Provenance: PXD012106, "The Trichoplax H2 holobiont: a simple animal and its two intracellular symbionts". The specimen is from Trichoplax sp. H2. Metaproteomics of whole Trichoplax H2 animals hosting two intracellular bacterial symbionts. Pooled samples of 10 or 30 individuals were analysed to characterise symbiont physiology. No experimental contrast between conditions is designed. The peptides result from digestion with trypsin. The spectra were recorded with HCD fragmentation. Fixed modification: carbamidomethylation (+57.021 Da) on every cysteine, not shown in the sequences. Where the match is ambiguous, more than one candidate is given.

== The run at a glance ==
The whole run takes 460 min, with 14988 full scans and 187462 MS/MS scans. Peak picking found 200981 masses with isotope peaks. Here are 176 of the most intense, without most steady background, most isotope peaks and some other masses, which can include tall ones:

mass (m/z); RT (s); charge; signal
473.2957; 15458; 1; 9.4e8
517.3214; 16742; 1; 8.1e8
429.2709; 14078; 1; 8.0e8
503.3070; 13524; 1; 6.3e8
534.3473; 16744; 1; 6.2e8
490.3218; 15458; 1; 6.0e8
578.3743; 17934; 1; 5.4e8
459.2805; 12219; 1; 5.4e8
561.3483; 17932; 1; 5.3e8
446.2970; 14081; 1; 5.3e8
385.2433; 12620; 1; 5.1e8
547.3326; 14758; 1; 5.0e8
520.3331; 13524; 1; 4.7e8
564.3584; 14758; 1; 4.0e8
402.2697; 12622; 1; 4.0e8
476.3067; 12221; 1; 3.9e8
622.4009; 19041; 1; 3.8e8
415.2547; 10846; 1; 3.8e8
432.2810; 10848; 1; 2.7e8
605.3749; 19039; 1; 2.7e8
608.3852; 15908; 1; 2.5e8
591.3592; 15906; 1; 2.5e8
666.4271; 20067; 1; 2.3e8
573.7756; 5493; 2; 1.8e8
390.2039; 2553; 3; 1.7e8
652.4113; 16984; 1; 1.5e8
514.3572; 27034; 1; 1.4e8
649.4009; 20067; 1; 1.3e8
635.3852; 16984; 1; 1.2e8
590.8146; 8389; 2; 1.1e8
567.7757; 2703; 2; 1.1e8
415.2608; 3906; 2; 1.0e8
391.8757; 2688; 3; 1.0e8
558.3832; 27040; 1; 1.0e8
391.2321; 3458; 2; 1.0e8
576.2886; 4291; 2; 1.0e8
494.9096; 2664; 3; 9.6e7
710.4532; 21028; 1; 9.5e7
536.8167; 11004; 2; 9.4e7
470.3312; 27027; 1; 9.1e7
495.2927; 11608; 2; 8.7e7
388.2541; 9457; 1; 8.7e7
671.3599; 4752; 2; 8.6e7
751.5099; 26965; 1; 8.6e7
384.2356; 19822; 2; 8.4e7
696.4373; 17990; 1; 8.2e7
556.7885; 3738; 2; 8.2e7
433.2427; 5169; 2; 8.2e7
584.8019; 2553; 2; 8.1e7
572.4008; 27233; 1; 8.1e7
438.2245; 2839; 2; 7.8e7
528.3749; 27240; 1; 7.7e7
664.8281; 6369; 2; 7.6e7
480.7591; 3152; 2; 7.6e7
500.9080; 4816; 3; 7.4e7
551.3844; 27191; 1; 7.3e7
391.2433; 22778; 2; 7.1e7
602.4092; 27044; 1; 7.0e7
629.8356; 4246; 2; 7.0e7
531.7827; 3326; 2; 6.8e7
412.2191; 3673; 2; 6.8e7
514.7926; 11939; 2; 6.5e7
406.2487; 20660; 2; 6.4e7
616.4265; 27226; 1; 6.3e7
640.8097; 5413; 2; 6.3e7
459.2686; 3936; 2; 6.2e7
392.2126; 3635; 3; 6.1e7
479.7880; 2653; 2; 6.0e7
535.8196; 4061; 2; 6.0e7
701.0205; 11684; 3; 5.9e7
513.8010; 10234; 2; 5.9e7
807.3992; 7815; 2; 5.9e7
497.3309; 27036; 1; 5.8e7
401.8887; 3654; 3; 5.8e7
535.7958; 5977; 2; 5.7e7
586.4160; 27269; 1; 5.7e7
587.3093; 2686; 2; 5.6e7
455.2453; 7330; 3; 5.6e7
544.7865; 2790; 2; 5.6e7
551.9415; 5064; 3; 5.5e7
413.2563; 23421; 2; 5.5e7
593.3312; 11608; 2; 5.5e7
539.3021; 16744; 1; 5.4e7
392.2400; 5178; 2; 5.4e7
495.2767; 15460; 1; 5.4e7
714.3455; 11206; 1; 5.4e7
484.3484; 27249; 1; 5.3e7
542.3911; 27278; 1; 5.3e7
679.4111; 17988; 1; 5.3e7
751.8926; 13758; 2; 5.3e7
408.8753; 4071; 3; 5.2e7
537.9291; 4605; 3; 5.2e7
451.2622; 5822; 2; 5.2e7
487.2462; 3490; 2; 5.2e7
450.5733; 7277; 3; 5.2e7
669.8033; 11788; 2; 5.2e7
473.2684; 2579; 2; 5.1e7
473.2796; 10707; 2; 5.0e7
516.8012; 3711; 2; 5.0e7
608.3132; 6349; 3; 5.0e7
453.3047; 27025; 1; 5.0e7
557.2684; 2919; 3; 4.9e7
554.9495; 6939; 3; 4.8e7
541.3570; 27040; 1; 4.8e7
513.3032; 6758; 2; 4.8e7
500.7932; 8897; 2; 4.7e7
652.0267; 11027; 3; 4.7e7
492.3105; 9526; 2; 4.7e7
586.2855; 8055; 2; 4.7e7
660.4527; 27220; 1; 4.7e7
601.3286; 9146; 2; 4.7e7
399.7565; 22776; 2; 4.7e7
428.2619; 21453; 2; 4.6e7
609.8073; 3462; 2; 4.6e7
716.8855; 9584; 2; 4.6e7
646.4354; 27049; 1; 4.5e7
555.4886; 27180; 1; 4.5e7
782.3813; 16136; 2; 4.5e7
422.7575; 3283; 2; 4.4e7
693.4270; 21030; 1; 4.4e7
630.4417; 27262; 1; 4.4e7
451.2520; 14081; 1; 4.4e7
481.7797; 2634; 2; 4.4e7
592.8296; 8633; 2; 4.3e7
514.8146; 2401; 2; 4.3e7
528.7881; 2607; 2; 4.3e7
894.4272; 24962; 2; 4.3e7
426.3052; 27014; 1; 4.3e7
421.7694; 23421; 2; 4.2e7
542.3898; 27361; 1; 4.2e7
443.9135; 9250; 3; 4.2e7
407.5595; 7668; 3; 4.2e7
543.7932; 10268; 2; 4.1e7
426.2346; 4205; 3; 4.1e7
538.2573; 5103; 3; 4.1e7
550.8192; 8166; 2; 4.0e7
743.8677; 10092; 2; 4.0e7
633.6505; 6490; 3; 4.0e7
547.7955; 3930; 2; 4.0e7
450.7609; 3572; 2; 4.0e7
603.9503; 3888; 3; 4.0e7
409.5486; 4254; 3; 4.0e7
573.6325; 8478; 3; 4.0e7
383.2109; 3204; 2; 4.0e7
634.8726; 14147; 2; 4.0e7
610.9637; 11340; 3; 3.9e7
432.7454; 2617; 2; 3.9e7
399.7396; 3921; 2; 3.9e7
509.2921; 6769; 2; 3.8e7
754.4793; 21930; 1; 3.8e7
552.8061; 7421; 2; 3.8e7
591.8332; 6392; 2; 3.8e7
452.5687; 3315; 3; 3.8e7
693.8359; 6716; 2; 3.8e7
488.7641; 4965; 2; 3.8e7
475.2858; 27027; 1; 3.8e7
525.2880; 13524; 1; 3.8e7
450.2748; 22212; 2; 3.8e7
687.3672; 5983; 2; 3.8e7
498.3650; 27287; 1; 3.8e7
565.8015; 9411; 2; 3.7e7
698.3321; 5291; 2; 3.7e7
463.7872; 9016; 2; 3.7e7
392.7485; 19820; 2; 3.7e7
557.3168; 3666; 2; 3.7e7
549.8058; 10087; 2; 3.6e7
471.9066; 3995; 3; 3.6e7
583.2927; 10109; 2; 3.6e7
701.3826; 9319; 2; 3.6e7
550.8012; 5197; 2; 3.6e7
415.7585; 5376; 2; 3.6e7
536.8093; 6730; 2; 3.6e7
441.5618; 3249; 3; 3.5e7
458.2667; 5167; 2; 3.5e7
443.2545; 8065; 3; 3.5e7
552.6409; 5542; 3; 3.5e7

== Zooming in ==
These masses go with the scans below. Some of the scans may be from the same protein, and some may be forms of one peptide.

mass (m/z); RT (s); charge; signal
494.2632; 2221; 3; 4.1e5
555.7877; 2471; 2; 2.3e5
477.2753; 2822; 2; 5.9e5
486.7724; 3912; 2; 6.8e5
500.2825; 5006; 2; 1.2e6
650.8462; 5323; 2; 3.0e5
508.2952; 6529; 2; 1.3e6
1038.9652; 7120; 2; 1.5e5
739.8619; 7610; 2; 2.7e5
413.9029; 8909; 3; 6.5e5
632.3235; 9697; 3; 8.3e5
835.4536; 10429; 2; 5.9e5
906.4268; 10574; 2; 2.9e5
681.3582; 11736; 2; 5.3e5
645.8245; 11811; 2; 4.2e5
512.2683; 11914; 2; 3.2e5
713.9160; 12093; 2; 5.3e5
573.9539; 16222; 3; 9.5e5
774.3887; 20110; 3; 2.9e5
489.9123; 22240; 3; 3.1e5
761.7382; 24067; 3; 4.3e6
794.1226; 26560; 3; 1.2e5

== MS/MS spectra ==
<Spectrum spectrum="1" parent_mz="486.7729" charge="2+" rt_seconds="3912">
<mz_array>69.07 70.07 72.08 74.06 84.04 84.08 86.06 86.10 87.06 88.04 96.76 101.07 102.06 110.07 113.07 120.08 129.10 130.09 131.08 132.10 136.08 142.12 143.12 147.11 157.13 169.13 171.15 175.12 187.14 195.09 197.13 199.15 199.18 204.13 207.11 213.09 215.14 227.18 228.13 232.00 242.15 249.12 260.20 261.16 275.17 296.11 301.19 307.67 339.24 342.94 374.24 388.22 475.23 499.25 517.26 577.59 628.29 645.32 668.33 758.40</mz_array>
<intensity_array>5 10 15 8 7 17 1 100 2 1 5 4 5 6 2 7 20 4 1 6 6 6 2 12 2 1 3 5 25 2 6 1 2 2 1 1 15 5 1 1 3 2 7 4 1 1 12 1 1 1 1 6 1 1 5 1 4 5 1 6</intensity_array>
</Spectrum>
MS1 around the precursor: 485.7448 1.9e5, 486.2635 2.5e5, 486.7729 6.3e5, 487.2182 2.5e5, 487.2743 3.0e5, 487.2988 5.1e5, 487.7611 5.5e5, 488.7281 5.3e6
Likeliest peptide: ITIQESPGK (0.99)
Marked peaks: Imm-P at 70.07 | Imm-T at 74.06 | Imm-E-H2O at 84.04 | Imm-K-NH3 at 84.08 | Imm-L/I at 86.10 | Imm-Q at 101.07 | Imm-E at 102.06 | y1-H2O at 129.10 | y1-NH3 at 130.09 | y1 at 147.11 | a2 at 187.14 | b2-H2O at 197.13 | y2 at 204.13 | b2 at 215.14 | internal IQ at 242.15 | y3 at 301.19 | y4 at 388.22 | y5-H2O at 499.25 | y5 at 517.26 | y6-NH3 at 628.29 | y6 at 645.32 | y7 at 758.40

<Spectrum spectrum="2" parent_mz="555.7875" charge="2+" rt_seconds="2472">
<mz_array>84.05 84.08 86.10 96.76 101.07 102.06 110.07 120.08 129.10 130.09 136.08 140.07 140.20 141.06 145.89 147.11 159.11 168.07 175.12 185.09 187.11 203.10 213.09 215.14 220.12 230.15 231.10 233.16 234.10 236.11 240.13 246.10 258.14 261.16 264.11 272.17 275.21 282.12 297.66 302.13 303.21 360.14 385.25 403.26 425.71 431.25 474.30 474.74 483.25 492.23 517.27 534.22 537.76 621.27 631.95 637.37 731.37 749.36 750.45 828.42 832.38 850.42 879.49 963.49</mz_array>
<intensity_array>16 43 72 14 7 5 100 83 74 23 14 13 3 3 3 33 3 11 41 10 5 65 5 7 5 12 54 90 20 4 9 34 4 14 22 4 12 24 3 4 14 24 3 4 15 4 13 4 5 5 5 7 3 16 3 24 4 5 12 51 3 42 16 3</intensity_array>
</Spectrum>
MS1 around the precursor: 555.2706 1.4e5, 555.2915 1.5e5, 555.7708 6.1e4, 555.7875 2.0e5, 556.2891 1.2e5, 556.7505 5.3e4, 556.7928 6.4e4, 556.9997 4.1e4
Likeliest peptide: FITKEESEK (0.99)
Marked peaks: Imm-E-H2O at 84.05 | Imm-K-NH3 at 84.08 | Imm-L/I at 86.10 | Imm-E at 102.06 | Imm-F at 120.08 | y1-H2O at 129.10 | y1-NH3 at 130.09 | y1 at 147.11 | a2 at 233.16 | y2-H2O at 258.14 | b2 at 261.16 | y5-H2O++ at 302.13 | y7++ at 425.71 | y4 at 492.23 | y5 at 621.27 | b6-NH3 at 731.37 | y6 at 749.36 | y7 at 850.42 | y8 at 963.49

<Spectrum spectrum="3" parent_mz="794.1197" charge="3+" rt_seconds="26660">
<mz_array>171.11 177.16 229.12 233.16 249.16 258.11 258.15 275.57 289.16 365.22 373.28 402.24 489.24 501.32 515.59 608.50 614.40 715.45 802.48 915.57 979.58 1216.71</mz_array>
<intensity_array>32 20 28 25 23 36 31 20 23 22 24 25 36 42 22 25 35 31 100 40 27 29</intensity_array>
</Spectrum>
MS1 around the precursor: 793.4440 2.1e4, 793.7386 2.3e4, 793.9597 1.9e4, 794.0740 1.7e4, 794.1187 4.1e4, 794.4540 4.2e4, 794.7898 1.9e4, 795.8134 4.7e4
Likeliest peptide: unidentified

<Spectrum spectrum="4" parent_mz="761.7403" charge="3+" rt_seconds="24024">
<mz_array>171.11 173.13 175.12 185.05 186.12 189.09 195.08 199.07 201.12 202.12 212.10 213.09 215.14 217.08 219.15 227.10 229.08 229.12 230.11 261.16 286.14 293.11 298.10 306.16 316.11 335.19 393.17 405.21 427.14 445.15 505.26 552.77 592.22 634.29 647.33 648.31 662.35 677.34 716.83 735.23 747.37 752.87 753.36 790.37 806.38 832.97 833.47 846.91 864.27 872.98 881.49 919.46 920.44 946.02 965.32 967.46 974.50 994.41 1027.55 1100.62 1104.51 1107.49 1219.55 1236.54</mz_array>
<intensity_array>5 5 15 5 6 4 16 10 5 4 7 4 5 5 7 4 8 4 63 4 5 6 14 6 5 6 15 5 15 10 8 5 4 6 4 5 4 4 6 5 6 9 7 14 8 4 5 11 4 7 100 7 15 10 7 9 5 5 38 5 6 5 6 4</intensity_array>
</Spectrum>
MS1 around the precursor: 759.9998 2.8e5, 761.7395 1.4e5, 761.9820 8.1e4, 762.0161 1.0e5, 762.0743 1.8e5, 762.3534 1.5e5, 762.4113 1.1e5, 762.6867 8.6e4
Likeliest peptide: IQSEQSVNDGVKHSLTISIAR as its M+1 isotope (0.35); or none of these (0.65)
Marked peaks: y1 at 175.12

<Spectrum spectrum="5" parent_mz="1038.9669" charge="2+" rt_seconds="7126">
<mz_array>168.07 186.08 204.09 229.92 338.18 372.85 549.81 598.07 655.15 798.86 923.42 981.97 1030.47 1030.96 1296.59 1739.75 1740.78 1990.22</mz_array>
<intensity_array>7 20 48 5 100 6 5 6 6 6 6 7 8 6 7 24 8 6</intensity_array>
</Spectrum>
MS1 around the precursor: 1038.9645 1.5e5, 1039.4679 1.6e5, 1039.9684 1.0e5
Likeliest peptide: FEGSGNITRTCLENCYR (0.60); or none of these (0.40)
Marked peaks: y2 at 338.18 | parent-NH3++ at 1030.47 | b15 at 1739.75

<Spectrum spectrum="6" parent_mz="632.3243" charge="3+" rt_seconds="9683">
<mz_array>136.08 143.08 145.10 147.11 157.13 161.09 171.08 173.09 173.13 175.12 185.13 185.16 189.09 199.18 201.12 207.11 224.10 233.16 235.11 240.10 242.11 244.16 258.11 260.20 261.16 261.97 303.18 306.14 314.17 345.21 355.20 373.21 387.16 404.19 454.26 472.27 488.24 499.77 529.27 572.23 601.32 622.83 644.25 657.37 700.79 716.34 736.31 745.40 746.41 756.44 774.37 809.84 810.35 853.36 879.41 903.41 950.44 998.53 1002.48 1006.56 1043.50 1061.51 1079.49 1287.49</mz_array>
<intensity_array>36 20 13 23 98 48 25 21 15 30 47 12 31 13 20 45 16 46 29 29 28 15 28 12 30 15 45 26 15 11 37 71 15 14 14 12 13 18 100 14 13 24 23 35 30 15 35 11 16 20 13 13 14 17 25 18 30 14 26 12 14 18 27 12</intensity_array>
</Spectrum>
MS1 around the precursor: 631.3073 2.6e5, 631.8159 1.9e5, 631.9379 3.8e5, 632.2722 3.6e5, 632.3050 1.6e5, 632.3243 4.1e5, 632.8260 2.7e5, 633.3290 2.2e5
Likeliest peptide: no peptide assigned

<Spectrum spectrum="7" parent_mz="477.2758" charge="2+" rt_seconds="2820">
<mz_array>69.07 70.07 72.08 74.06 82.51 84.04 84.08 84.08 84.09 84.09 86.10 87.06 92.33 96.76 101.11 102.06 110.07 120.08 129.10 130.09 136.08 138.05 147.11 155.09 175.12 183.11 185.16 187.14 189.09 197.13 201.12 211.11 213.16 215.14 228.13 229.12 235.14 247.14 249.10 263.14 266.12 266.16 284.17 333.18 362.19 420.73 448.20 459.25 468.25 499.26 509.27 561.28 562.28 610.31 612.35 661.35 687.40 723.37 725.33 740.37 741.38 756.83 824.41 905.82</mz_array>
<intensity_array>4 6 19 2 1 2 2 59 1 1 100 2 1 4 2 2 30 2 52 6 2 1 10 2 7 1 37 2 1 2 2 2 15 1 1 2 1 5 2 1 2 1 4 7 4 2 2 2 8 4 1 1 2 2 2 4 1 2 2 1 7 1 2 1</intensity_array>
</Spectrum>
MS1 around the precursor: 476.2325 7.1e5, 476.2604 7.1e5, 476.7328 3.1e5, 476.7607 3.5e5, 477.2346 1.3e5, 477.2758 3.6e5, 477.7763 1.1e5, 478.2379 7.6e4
Likeliest peptide: IVELSQHK (0.90)
Marked peaks: Imm-V at 72.08 | Imm-E-H2O at 84.04 | Imm-K-NH3 at 84.08 | Imm-L/I at 86.10 | Imm-K at 101.11 | Imm-E at 102.06 | Imm-H at 110.07 | y1-H2O at 129.10 | y1-NH3 at 130.09 | y1 at 147.11 | internal LS-H2O at 183.11 | a2 at 185.16 | internal LS at 201.12 | internal VE-H2O at 211.11 | b2 at 213.16 | internal VE at 229.12 | internal QH at 266.12 | y2-H2O at 266.16 | y2 at 284.17 | y6-H2O++ at 362.19 | y7++ at 420.73 | y4 at 499.26 | y5 at 612.35 | y6-H2O at 723.37 | y6 at 741.38

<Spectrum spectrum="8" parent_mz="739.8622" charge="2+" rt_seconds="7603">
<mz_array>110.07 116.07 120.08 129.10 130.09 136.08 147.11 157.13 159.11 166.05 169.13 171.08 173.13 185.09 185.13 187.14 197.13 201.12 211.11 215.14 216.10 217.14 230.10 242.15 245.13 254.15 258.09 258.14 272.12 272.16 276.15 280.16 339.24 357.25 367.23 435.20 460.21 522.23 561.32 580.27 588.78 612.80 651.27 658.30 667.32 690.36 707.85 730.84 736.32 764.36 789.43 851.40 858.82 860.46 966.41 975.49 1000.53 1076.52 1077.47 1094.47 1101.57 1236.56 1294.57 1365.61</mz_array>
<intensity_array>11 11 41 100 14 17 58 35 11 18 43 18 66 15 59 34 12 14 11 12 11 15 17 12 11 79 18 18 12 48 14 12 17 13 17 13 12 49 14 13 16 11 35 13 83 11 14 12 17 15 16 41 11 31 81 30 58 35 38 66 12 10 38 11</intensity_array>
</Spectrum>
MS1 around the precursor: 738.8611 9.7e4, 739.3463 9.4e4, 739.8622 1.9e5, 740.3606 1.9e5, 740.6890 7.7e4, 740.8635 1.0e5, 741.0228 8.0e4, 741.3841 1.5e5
Likeliest peptide: IASIQDSLESCQK (0.99)
Marked peaks: y1-H2O at 129.10 | y1-NH3 at 130.09 | y1 at 147.11 | a2 at 157.13 | internal SI-CO at 173.13 | b2 at 185.13 | internal SI at 201.12 | internal IQ at 242.15 | b3-H2O at 254.15 | y2-NH3 at 258.14 | b3 at 272.16 | b4-H2O at 367.23 | y3 at 435.20 | y4 at 522.23 | y5 at 651.27 | y6 at 764.36 | y7 at 851.40 | y8 at 966.41 | y9 at 1094.47 | y11 at 1294.57 | y12 at 1365.61

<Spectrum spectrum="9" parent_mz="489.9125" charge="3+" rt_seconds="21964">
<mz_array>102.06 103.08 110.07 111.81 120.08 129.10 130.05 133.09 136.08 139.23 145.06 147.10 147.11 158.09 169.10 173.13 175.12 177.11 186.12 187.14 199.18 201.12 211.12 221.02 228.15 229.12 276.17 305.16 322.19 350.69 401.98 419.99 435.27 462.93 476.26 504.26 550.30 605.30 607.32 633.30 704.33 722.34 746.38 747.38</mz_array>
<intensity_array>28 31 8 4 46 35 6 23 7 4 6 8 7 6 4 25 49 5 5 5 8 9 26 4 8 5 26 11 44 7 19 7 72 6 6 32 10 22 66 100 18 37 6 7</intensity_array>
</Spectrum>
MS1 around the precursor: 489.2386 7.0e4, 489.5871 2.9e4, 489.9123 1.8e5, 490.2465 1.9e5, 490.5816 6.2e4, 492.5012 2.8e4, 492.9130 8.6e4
Likeliest peptide: unassigned

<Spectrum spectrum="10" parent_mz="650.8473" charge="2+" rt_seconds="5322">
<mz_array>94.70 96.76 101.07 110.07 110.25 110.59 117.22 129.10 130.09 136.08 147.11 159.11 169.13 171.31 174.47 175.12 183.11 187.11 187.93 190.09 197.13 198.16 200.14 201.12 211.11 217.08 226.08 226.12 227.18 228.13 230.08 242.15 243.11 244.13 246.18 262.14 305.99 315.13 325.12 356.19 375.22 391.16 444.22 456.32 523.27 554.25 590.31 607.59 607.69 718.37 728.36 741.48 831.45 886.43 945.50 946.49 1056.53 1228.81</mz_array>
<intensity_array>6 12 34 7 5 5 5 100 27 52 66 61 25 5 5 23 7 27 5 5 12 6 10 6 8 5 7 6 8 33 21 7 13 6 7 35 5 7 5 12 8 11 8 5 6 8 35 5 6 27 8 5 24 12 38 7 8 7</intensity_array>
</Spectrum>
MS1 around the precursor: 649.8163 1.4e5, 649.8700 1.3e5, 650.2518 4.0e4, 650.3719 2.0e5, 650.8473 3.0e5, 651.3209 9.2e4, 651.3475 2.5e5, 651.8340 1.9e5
Likeliest peptide: LNQNLQSQLDK (0.99)
Marked peaks: Imm-Q at 101.07 | y1-H2O at 129.10 | y1-NH3 at 130.09 | y1 at 147.11 | a2 at 200.14 | b2-NH3 at 211.11 | b2 at 228.13 | y2-H2O at 244.13 | y2 at 262.14 | b3 at 356.19 | y3 at 375.22 | y5 at 590.31 | y6 at 718.37 | y7 at 831.45 | y8 at 945.50 | y9-NH3 at 1056.53

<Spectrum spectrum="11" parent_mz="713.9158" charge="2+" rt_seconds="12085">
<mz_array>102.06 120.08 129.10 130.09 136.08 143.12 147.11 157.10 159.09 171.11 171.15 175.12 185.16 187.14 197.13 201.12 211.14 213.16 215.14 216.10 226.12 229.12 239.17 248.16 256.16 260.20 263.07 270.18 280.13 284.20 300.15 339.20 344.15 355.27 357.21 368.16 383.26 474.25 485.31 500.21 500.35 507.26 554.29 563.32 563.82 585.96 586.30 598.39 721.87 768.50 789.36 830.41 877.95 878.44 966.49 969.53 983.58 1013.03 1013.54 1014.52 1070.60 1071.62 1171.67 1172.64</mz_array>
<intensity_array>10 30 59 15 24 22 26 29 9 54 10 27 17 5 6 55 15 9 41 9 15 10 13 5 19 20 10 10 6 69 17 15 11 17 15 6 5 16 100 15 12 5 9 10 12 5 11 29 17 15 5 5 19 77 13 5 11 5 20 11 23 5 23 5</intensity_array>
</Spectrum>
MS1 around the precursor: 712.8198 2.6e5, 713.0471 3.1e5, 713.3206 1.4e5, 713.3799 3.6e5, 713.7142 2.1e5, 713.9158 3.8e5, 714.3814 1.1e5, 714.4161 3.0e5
Likeliest peptide: GVVTSNTGILPQLK (0.99)
Marked peaks: a2 at 129.10 | y1-NH3 at 130.09 | y1 at 147.11 | b2 at 157.10 | b3 at 256.16 | y2 at 260.20 | internal GIL at 284.20 | b4-H2O at 339.20 | b4 at 357.21 | y4 at 485.31 | y5 at 598.39 | y7 at 768.50 | y11 at 1171.67

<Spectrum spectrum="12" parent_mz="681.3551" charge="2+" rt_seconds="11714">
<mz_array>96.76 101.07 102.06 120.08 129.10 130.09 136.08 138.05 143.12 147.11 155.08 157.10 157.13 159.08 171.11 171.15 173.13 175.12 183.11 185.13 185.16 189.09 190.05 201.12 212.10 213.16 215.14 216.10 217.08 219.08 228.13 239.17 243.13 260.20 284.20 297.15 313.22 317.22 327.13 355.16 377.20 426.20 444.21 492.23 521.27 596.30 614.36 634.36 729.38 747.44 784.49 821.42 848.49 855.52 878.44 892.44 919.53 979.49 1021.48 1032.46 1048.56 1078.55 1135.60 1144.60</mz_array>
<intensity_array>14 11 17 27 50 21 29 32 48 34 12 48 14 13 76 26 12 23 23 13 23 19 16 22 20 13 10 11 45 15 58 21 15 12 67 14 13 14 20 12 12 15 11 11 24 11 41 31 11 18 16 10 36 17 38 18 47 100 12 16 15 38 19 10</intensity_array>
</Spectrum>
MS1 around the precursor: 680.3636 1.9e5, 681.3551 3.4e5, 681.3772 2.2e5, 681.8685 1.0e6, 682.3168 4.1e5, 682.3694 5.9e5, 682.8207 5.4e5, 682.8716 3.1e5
Likeliest peptide: VAGLEYDPLTQR (0.99)
Marked peaks: Imm-Q at 101.07 | Imm-E at 102.06 | Imm-Y at 136.08 | a2 at 143.12 | b2 at 171.11 | y1 at 175.12 | b3 at 228.13 | y10++ at 596.30 | y5 at 614.36 | y6 at 729.38 | y7 at 892.44 | y8 at 1021.48
Looks chimeric with: VGASEATLLNM[+15.9949]LK (2+), giving y1 at 147.11 | b2 at 157.10 | y2 at 260.20 | b5 at 444.21 | y4 at 521.27 | y5 at 634.36 | y6 at 747.44 | y7 at 848.49 | y8 at 919.53 | y10 at 1135.60

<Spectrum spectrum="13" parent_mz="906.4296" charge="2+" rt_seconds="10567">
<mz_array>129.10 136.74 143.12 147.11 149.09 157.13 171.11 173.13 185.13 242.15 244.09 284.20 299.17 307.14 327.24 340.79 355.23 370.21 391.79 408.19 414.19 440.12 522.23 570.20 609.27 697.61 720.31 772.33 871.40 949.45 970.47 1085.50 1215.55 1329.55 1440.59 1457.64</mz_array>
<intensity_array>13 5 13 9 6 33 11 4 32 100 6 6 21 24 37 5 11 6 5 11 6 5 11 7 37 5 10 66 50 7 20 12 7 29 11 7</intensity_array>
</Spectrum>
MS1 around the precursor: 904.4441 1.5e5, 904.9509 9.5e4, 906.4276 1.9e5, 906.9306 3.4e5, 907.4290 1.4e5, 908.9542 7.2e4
Likeliest peptide: ALGLQDEDVVYSNTCK (0.99)
Marked peaks: y1-H2O at 129.10 | internal LG-CO at 143.12 | y1 at 147.11 | a2 at 157.13 | internal LG at 171.11 | b2 at 185.13 | b3 at 242.15 | internal QD at 244.09 | internal LGL at 284.20 | internal GLQ at 299.17 | y2 at 307.14 | a4 at 327.24 | b4 at 355.23 | y3 at 408.19 | internal GLQD at 414.19 | y4 at 522.23 | y5 at 609.27 | y12-H2O++ at 720.31 | y6 at 772.33 | y7 at 871.40 | y8 at 970.47 | y9 at 1085.50 | y11 at 1329.55 | y12-NH3 at 1440.59

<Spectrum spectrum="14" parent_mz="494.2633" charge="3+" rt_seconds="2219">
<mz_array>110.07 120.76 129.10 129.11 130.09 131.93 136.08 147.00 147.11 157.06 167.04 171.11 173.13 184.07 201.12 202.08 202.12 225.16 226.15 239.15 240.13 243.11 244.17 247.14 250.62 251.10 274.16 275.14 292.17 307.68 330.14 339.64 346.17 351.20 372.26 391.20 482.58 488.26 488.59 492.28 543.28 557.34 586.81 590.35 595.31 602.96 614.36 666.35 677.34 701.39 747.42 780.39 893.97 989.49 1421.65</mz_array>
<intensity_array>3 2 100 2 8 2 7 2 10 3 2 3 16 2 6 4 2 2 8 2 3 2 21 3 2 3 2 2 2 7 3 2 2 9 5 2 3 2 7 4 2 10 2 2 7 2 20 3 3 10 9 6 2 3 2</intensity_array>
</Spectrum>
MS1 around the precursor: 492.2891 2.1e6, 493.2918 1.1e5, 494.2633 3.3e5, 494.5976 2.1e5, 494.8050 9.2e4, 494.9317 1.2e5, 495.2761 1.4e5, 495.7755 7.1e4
Likeliest peptide: unassigned

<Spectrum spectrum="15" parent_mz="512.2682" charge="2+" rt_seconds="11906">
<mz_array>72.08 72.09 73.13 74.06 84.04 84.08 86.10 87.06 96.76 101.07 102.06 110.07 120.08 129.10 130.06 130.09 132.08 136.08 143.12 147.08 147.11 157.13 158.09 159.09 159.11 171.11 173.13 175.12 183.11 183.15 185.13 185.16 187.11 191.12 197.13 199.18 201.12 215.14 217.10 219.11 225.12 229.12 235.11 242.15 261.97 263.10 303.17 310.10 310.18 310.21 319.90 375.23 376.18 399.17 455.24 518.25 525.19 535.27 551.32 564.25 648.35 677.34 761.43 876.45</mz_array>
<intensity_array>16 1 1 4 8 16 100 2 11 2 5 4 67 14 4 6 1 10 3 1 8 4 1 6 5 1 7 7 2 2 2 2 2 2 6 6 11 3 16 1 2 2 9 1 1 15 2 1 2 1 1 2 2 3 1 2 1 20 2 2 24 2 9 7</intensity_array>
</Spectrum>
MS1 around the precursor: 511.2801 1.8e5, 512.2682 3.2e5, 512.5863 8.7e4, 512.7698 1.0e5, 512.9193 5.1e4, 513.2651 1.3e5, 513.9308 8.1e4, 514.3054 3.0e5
Likeliest peptide: FDILCTVR (0.99)
Marked peaks: Imm-V at 72.08 | Imm-T at 74.06 | Imm-L/I at 86.10 | Imm-F at 120.08 | y1-NH3 at 158.09 | internal TV-CO at 173.13 | y1 at 175.12 | internal TV-H2O at 183.11 | internal TV at 201.12 | internal DI at 229.12 | a2 at 235.11 | b2 at 263.10 | y3 at 375.23 | b3 at 376.18 | y4 at 535.27 | y5 at 648.35 | y6 at 761.43 | y7 at 876.45

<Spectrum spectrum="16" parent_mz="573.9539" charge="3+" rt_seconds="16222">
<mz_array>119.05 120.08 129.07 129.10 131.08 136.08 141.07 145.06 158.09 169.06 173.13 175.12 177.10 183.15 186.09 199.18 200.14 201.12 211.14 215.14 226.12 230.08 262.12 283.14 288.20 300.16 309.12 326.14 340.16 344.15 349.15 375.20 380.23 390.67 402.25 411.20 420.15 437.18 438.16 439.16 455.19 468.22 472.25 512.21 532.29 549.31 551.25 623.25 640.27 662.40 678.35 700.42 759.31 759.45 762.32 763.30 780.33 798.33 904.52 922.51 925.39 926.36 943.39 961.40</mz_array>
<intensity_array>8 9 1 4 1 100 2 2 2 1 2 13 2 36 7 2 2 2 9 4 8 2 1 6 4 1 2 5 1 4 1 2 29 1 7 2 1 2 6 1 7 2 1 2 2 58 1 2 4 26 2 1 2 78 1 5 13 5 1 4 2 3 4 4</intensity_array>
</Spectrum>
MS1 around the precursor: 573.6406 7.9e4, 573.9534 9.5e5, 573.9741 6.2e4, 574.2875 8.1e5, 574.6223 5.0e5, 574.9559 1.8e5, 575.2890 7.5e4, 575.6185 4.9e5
Likeliest peptide: unassigned

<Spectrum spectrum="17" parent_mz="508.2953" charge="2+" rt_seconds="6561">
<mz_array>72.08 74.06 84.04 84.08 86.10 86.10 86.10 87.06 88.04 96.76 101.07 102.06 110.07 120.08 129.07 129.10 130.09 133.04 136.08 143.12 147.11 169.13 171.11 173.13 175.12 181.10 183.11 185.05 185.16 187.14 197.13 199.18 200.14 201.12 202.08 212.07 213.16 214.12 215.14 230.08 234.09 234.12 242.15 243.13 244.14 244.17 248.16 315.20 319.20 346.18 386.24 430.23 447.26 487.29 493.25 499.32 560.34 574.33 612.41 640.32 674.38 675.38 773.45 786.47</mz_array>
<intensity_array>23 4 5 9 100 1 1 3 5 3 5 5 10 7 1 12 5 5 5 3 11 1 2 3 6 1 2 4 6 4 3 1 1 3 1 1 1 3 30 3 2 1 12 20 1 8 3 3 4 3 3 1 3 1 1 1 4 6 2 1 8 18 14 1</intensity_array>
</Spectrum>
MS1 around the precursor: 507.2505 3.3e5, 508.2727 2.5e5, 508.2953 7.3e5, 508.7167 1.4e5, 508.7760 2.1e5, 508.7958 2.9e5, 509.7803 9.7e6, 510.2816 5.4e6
Likeliest peptide: AGIVTSLQAR (0.60); or none of these (0.40)
Marked peaks: Imm-V at 72.08 | Imm-T at 74.06 | Imm-Q-NH3 at 84.04 | Imm-L/I at 86.10 | a2 at 101.07 | b2 at 129.07 | internal GI-CO at 143.12 | internal GI at 171.11 | internal VT-CO at 173.13 | y1 at 175.12 | internal VT-H2O at 183.11 | internal IV-CO at 185.16 | internal VT at 201.12 | internal IV at 213.16 | b3 at 242.15 | internal TSLQ at 430.23 | y4 at 487.29 | y5 at 574.33 | y6 at 675.38

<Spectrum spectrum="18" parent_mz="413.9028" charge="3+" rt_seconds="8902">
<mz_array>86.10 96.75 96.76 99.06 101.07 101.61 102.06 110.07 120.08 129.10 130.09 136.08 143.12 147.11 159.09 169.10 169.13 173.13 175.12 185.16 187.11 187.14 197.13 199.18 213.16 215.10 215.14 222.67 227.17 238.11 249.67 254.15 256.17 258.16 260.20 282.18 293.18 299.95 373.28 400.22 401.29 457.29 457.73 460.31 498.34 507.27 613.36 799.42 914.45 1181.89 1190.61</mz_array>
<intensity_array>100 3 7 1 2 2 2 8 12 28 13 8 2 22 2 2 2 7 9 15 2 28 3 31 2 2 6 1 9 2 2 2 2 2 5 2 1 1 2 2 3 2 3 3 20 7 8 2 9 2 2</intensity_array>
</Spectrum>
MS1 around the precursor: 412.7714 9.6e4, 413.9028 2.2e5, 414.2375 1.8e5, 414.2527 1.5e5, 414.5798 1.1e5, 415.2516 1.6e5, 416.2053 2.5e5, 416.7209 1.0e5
Likeliest peptide: LLVDDSHSILK (0.99)
Marked peaks: Imm-L/I at 86.10 | Imm-H at 110.07 | y1-H2O at 129.10 | y1-NH3 at 130.09 | y1 at 147.11 | internal LV-CO at 185.16 | internal VD-CO at 187.11 | y3++ at 187.14 | a2 at 199.18 | internal LV at 213.16 | internal VD at 215.10 | b2 at 227.17 | y2 at 260.20 | y3 at 373.28 | y7++ at 400.22 | y8++ at 457.73 | y4 at 460.31 | y9++ at 507.27 | y8 at 914.45

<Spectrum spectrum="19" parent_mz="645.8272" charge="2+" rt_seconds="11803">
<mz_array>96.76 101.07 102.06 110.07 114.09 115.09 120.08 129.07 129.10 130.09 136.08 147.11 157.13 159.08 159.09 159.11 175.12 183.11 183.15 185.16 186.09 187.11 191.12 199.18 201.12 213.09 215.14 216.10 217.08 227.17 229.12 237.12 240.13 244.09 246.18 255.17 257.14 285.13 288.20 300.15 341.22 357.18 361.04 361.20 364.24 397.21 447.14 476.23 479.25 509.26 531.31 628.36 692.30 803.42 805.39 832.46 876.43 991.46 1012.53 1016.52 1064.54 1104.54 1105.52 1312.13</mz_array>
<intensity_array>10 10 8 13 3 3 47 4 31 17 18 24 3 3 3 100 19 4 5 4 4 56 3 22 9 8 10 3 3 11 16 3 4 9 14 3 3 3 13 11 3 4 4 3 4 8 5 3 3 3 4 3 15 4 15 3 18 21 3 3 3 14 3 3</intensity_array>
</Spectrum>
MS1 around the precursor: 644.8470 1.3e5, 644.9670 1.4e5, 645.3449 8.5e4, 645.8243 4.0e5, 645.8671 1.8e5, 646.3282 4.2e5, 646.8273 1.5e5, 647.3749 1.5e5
Likeliest peptide: SVIDALTDDDVK (0.99)
Marked peaks: y1-H2O at 129.10 | y1-NH3 at 130.09 | y1 at 147.11 | a2 at 159.11 | b2 at 187.11 | internal ID-CO at 201.12 | internal LT at 215.14 | internal TD at 217.08 | internal ID at 229.12 | y2 at 246.18 | internal IDA at 300.15 | y3 at 361.20 | b4-H2O at 397.21 | internal TDDD at 447.14 | y4 at 476.23 | y6 at 692.30 | y7 at 805.39 | y8 at 876.43 | y9 at 991.46 | y10 at 1104.54

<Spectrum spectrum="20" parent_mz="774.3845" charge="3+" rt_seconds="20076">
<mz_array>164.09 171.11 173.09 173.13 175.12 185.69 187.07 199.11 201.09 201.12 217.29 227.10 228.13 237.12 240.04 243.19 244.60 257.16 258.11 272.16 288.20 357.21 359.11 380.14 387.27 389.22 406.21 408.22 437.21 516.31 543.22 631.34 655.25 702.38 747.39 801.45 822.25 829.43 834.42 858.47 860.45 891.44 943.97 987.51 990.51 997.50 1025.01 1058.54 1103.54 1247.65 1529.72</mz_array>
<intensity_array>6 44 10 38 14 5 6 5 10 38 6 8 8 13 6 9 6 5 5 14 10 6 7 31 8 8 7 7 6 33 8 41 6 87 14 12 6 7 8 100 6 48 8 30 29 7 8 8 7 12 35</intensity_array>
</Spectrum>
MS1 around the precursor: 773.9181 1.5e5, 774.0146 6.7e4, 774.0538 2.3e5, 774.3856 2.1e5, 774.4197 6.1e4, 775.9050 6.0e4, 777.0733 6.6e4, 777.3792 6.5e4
Likeliest peptide: no reliable match

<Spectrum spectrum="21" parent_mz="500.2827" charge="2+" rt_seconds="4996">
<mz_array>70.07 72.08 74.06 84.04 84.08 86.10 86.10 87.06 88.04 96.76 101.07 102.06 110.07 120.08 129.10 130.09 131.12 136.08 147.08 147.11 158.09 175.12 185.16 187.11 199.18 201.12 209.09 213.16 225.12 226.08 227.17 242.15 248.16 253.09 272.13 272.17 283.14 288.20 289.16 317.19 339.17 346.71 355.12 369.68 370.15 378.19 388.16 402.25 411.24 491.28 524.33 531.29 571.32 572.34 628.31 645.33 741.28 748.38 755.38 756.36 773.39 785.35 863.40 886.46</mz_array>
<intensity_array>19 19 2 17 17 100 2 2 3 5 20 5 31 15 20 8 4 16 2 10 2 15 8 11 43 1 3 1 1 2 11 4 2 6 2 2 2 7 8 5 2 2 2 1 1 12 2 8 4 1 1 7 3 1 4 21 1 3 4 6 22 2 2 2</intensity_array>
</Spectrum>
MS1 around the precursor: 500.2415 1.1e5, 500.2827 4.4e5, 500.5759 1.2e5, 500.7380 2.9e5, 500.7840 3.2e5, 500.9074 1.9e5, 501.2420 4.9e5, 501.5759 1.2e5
Likeliest peptide: LLQENNLR (0.95)
Marked peaks: Imm-E-H2O at 84.04 | Imm-L/I at 86.10 | Imm-N at 87.06 | Imm-Q at 101.07 | Imm-E at 102.06 | y1-NH3 at 158.09 | y1 at 175.12 | a2 at 199.18 | b2 at 227.17 | internal LQ at 242.15 | y2 at 288.20 | y6-H2O++ at 378.19 | y3 at 402.25 | parent-H2O++ at 491.28 | y5-NH3 at 628.31 | y5 at 645.33 | y6-H2O at 755.38 | y6-NH3 at 756.36 | y6 at 773.39

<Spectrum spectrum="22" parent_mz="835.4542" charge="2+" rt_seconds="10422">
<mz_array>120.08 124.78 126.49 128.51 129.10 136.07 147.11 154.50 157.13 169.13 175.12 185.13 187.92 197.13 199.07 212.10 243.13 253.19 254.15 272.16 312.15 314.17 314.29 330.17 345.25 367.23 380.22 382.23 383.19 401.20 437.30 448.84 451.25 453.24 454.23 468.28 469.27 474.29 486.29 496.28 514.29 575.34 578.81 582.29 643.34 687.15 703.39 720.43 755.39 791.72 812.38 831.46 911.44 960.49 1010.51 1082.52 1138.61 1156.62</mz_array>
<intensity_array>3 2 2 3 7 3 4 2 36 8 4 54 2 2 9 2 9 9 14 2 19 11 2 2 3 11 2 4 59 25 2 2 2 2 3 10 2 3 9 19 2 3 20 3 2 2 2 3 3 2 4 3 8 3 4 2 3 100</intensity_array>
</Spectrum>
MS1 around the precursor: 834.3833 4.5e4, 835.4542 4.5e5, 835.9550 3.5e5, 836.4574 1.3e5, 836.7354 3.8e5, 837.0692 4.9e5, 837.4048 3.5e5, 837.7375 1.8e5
Likeliest peptide: ALESIPVEQQTEVVK (0.99)
Marked peaks: y1-H2O at 129.10 | y1 at 147.11 | a2 at 157.13 | internal PV-CO at 169.13 | b2 at 185.13 | internal PV at 197.13 | internal LE at 243.13 | b3 at 314.17 | y3 at 345.25 | b4-H2O at 383.19 | b4 at 401.20 | internal PVEQ at 454.23 | y4 at 474.29 | a5 at 486.29 | b5-H2O at 496.28 | b5 at 514.29 | y5 at 575.34 | y10++ at 578.81 | y7 at 831.46 | y8 at 960.49 | y10-H2O at 1138.61 | y10 at 1156.62

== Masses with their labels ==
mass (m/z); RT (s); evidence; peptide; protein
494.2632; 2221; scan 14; unknown; -
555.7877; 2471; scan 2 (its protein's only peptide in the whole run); FITKEESEK; Nuclear transcription factor Y subunit (B3S388) (rests on one peptide)
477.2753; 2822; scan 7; IVELSQHK; PUM-HD domain-containing protein (B3S465)
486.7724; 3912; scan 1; ITIQESPGK; DNA replication licensing factor MCM2 (B3RUX5)
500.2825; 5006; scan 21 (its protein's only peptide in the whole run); LLQENNLR; Protein kinase domain-containing protein (B3RTA6) (rests on one peptide)
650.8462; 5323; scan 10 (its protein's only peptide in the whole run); LNQNLQSQLDK; Testis expressed 9 (B3RU31) (rests on one peptide)
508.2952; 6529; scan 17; AGIVTSLQAR (uncertain); DNA replication licensing factor MCM2 (B3RUX5), if the peptide is right
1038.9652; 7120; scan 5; FEGSGNITRTCLENCYR (uncertain); Uncharacterized protein (B3S3J9), if the peptide is right
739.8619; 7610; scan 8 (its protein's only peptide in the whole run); IASIQDSLESCQK; Uncharacterized protein (B3SC28) (rests on one peptide)
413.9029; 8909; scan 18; LLVDDSHSILK; ornithine decarboxylase (B3S9G9)
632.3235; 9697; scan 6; unknown; -
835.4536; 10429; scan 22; ALESIPVEQQTEVVK; PUM-HD domain-containing protein (B3S465)
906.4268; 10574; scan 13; ALGLQDEDVVYSNTCK; ornithine decarboxylase (B3S9G9)
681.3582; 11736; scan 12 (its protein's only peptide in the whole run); VAGLEYDPLTQR; Vacuolar protein sorting-associated protein 16 homolog (B3RQE6) (rests on one peptide)
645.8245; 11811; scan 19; SVIDALTDDDVK; DNA replication licensing factor MCM2 (B3RUX5)
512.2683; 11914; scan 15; FDILCTVR; DNA replication licensing factor MCM2 (B3RUX5)
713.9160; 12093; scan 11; GVVTSNTGILPQLK; DNA replication licensing factor MCM2 (B3RUX5)
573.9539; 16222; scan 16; unknown; -
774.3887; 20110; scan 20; unknown; -
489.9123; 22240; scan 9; unknown; -
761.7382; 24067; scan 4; IQSEQSVNDGVKHSLTISIAR as its M+1 isotope (only a guess); Uncharacterized protein (B3S3J9), if the peptide is right
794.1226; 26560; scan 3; unknown; -

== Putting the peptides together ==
- Scans 1, 11, 15 and 19: 4 peptides of DNA replication licensing factor MCM2 (TRIADDRAFT_63837, B3RUX5, Trichoplax adhaerens). These scans cover residues 304-317, 378-386, 453-464 and 659-666 of its 904 residues. Scan 17 may belong here too.
- Scans 7 and 22: 2 peptides of PUM-HD domain-containing protein (TRIADDRAFT_28798, B3S465, Trichoplax adhaerens). These scans cover residues 235-249 and 363-370 of its 488 residues.
- Scans 13 and 18: 2 peptides of ornithine decarboxylase (TRIADDRAFT_31500, B3S9G9, Trichoplax adhaerens). These scans cover residues 76-91 and 131-141 of its 390 residues.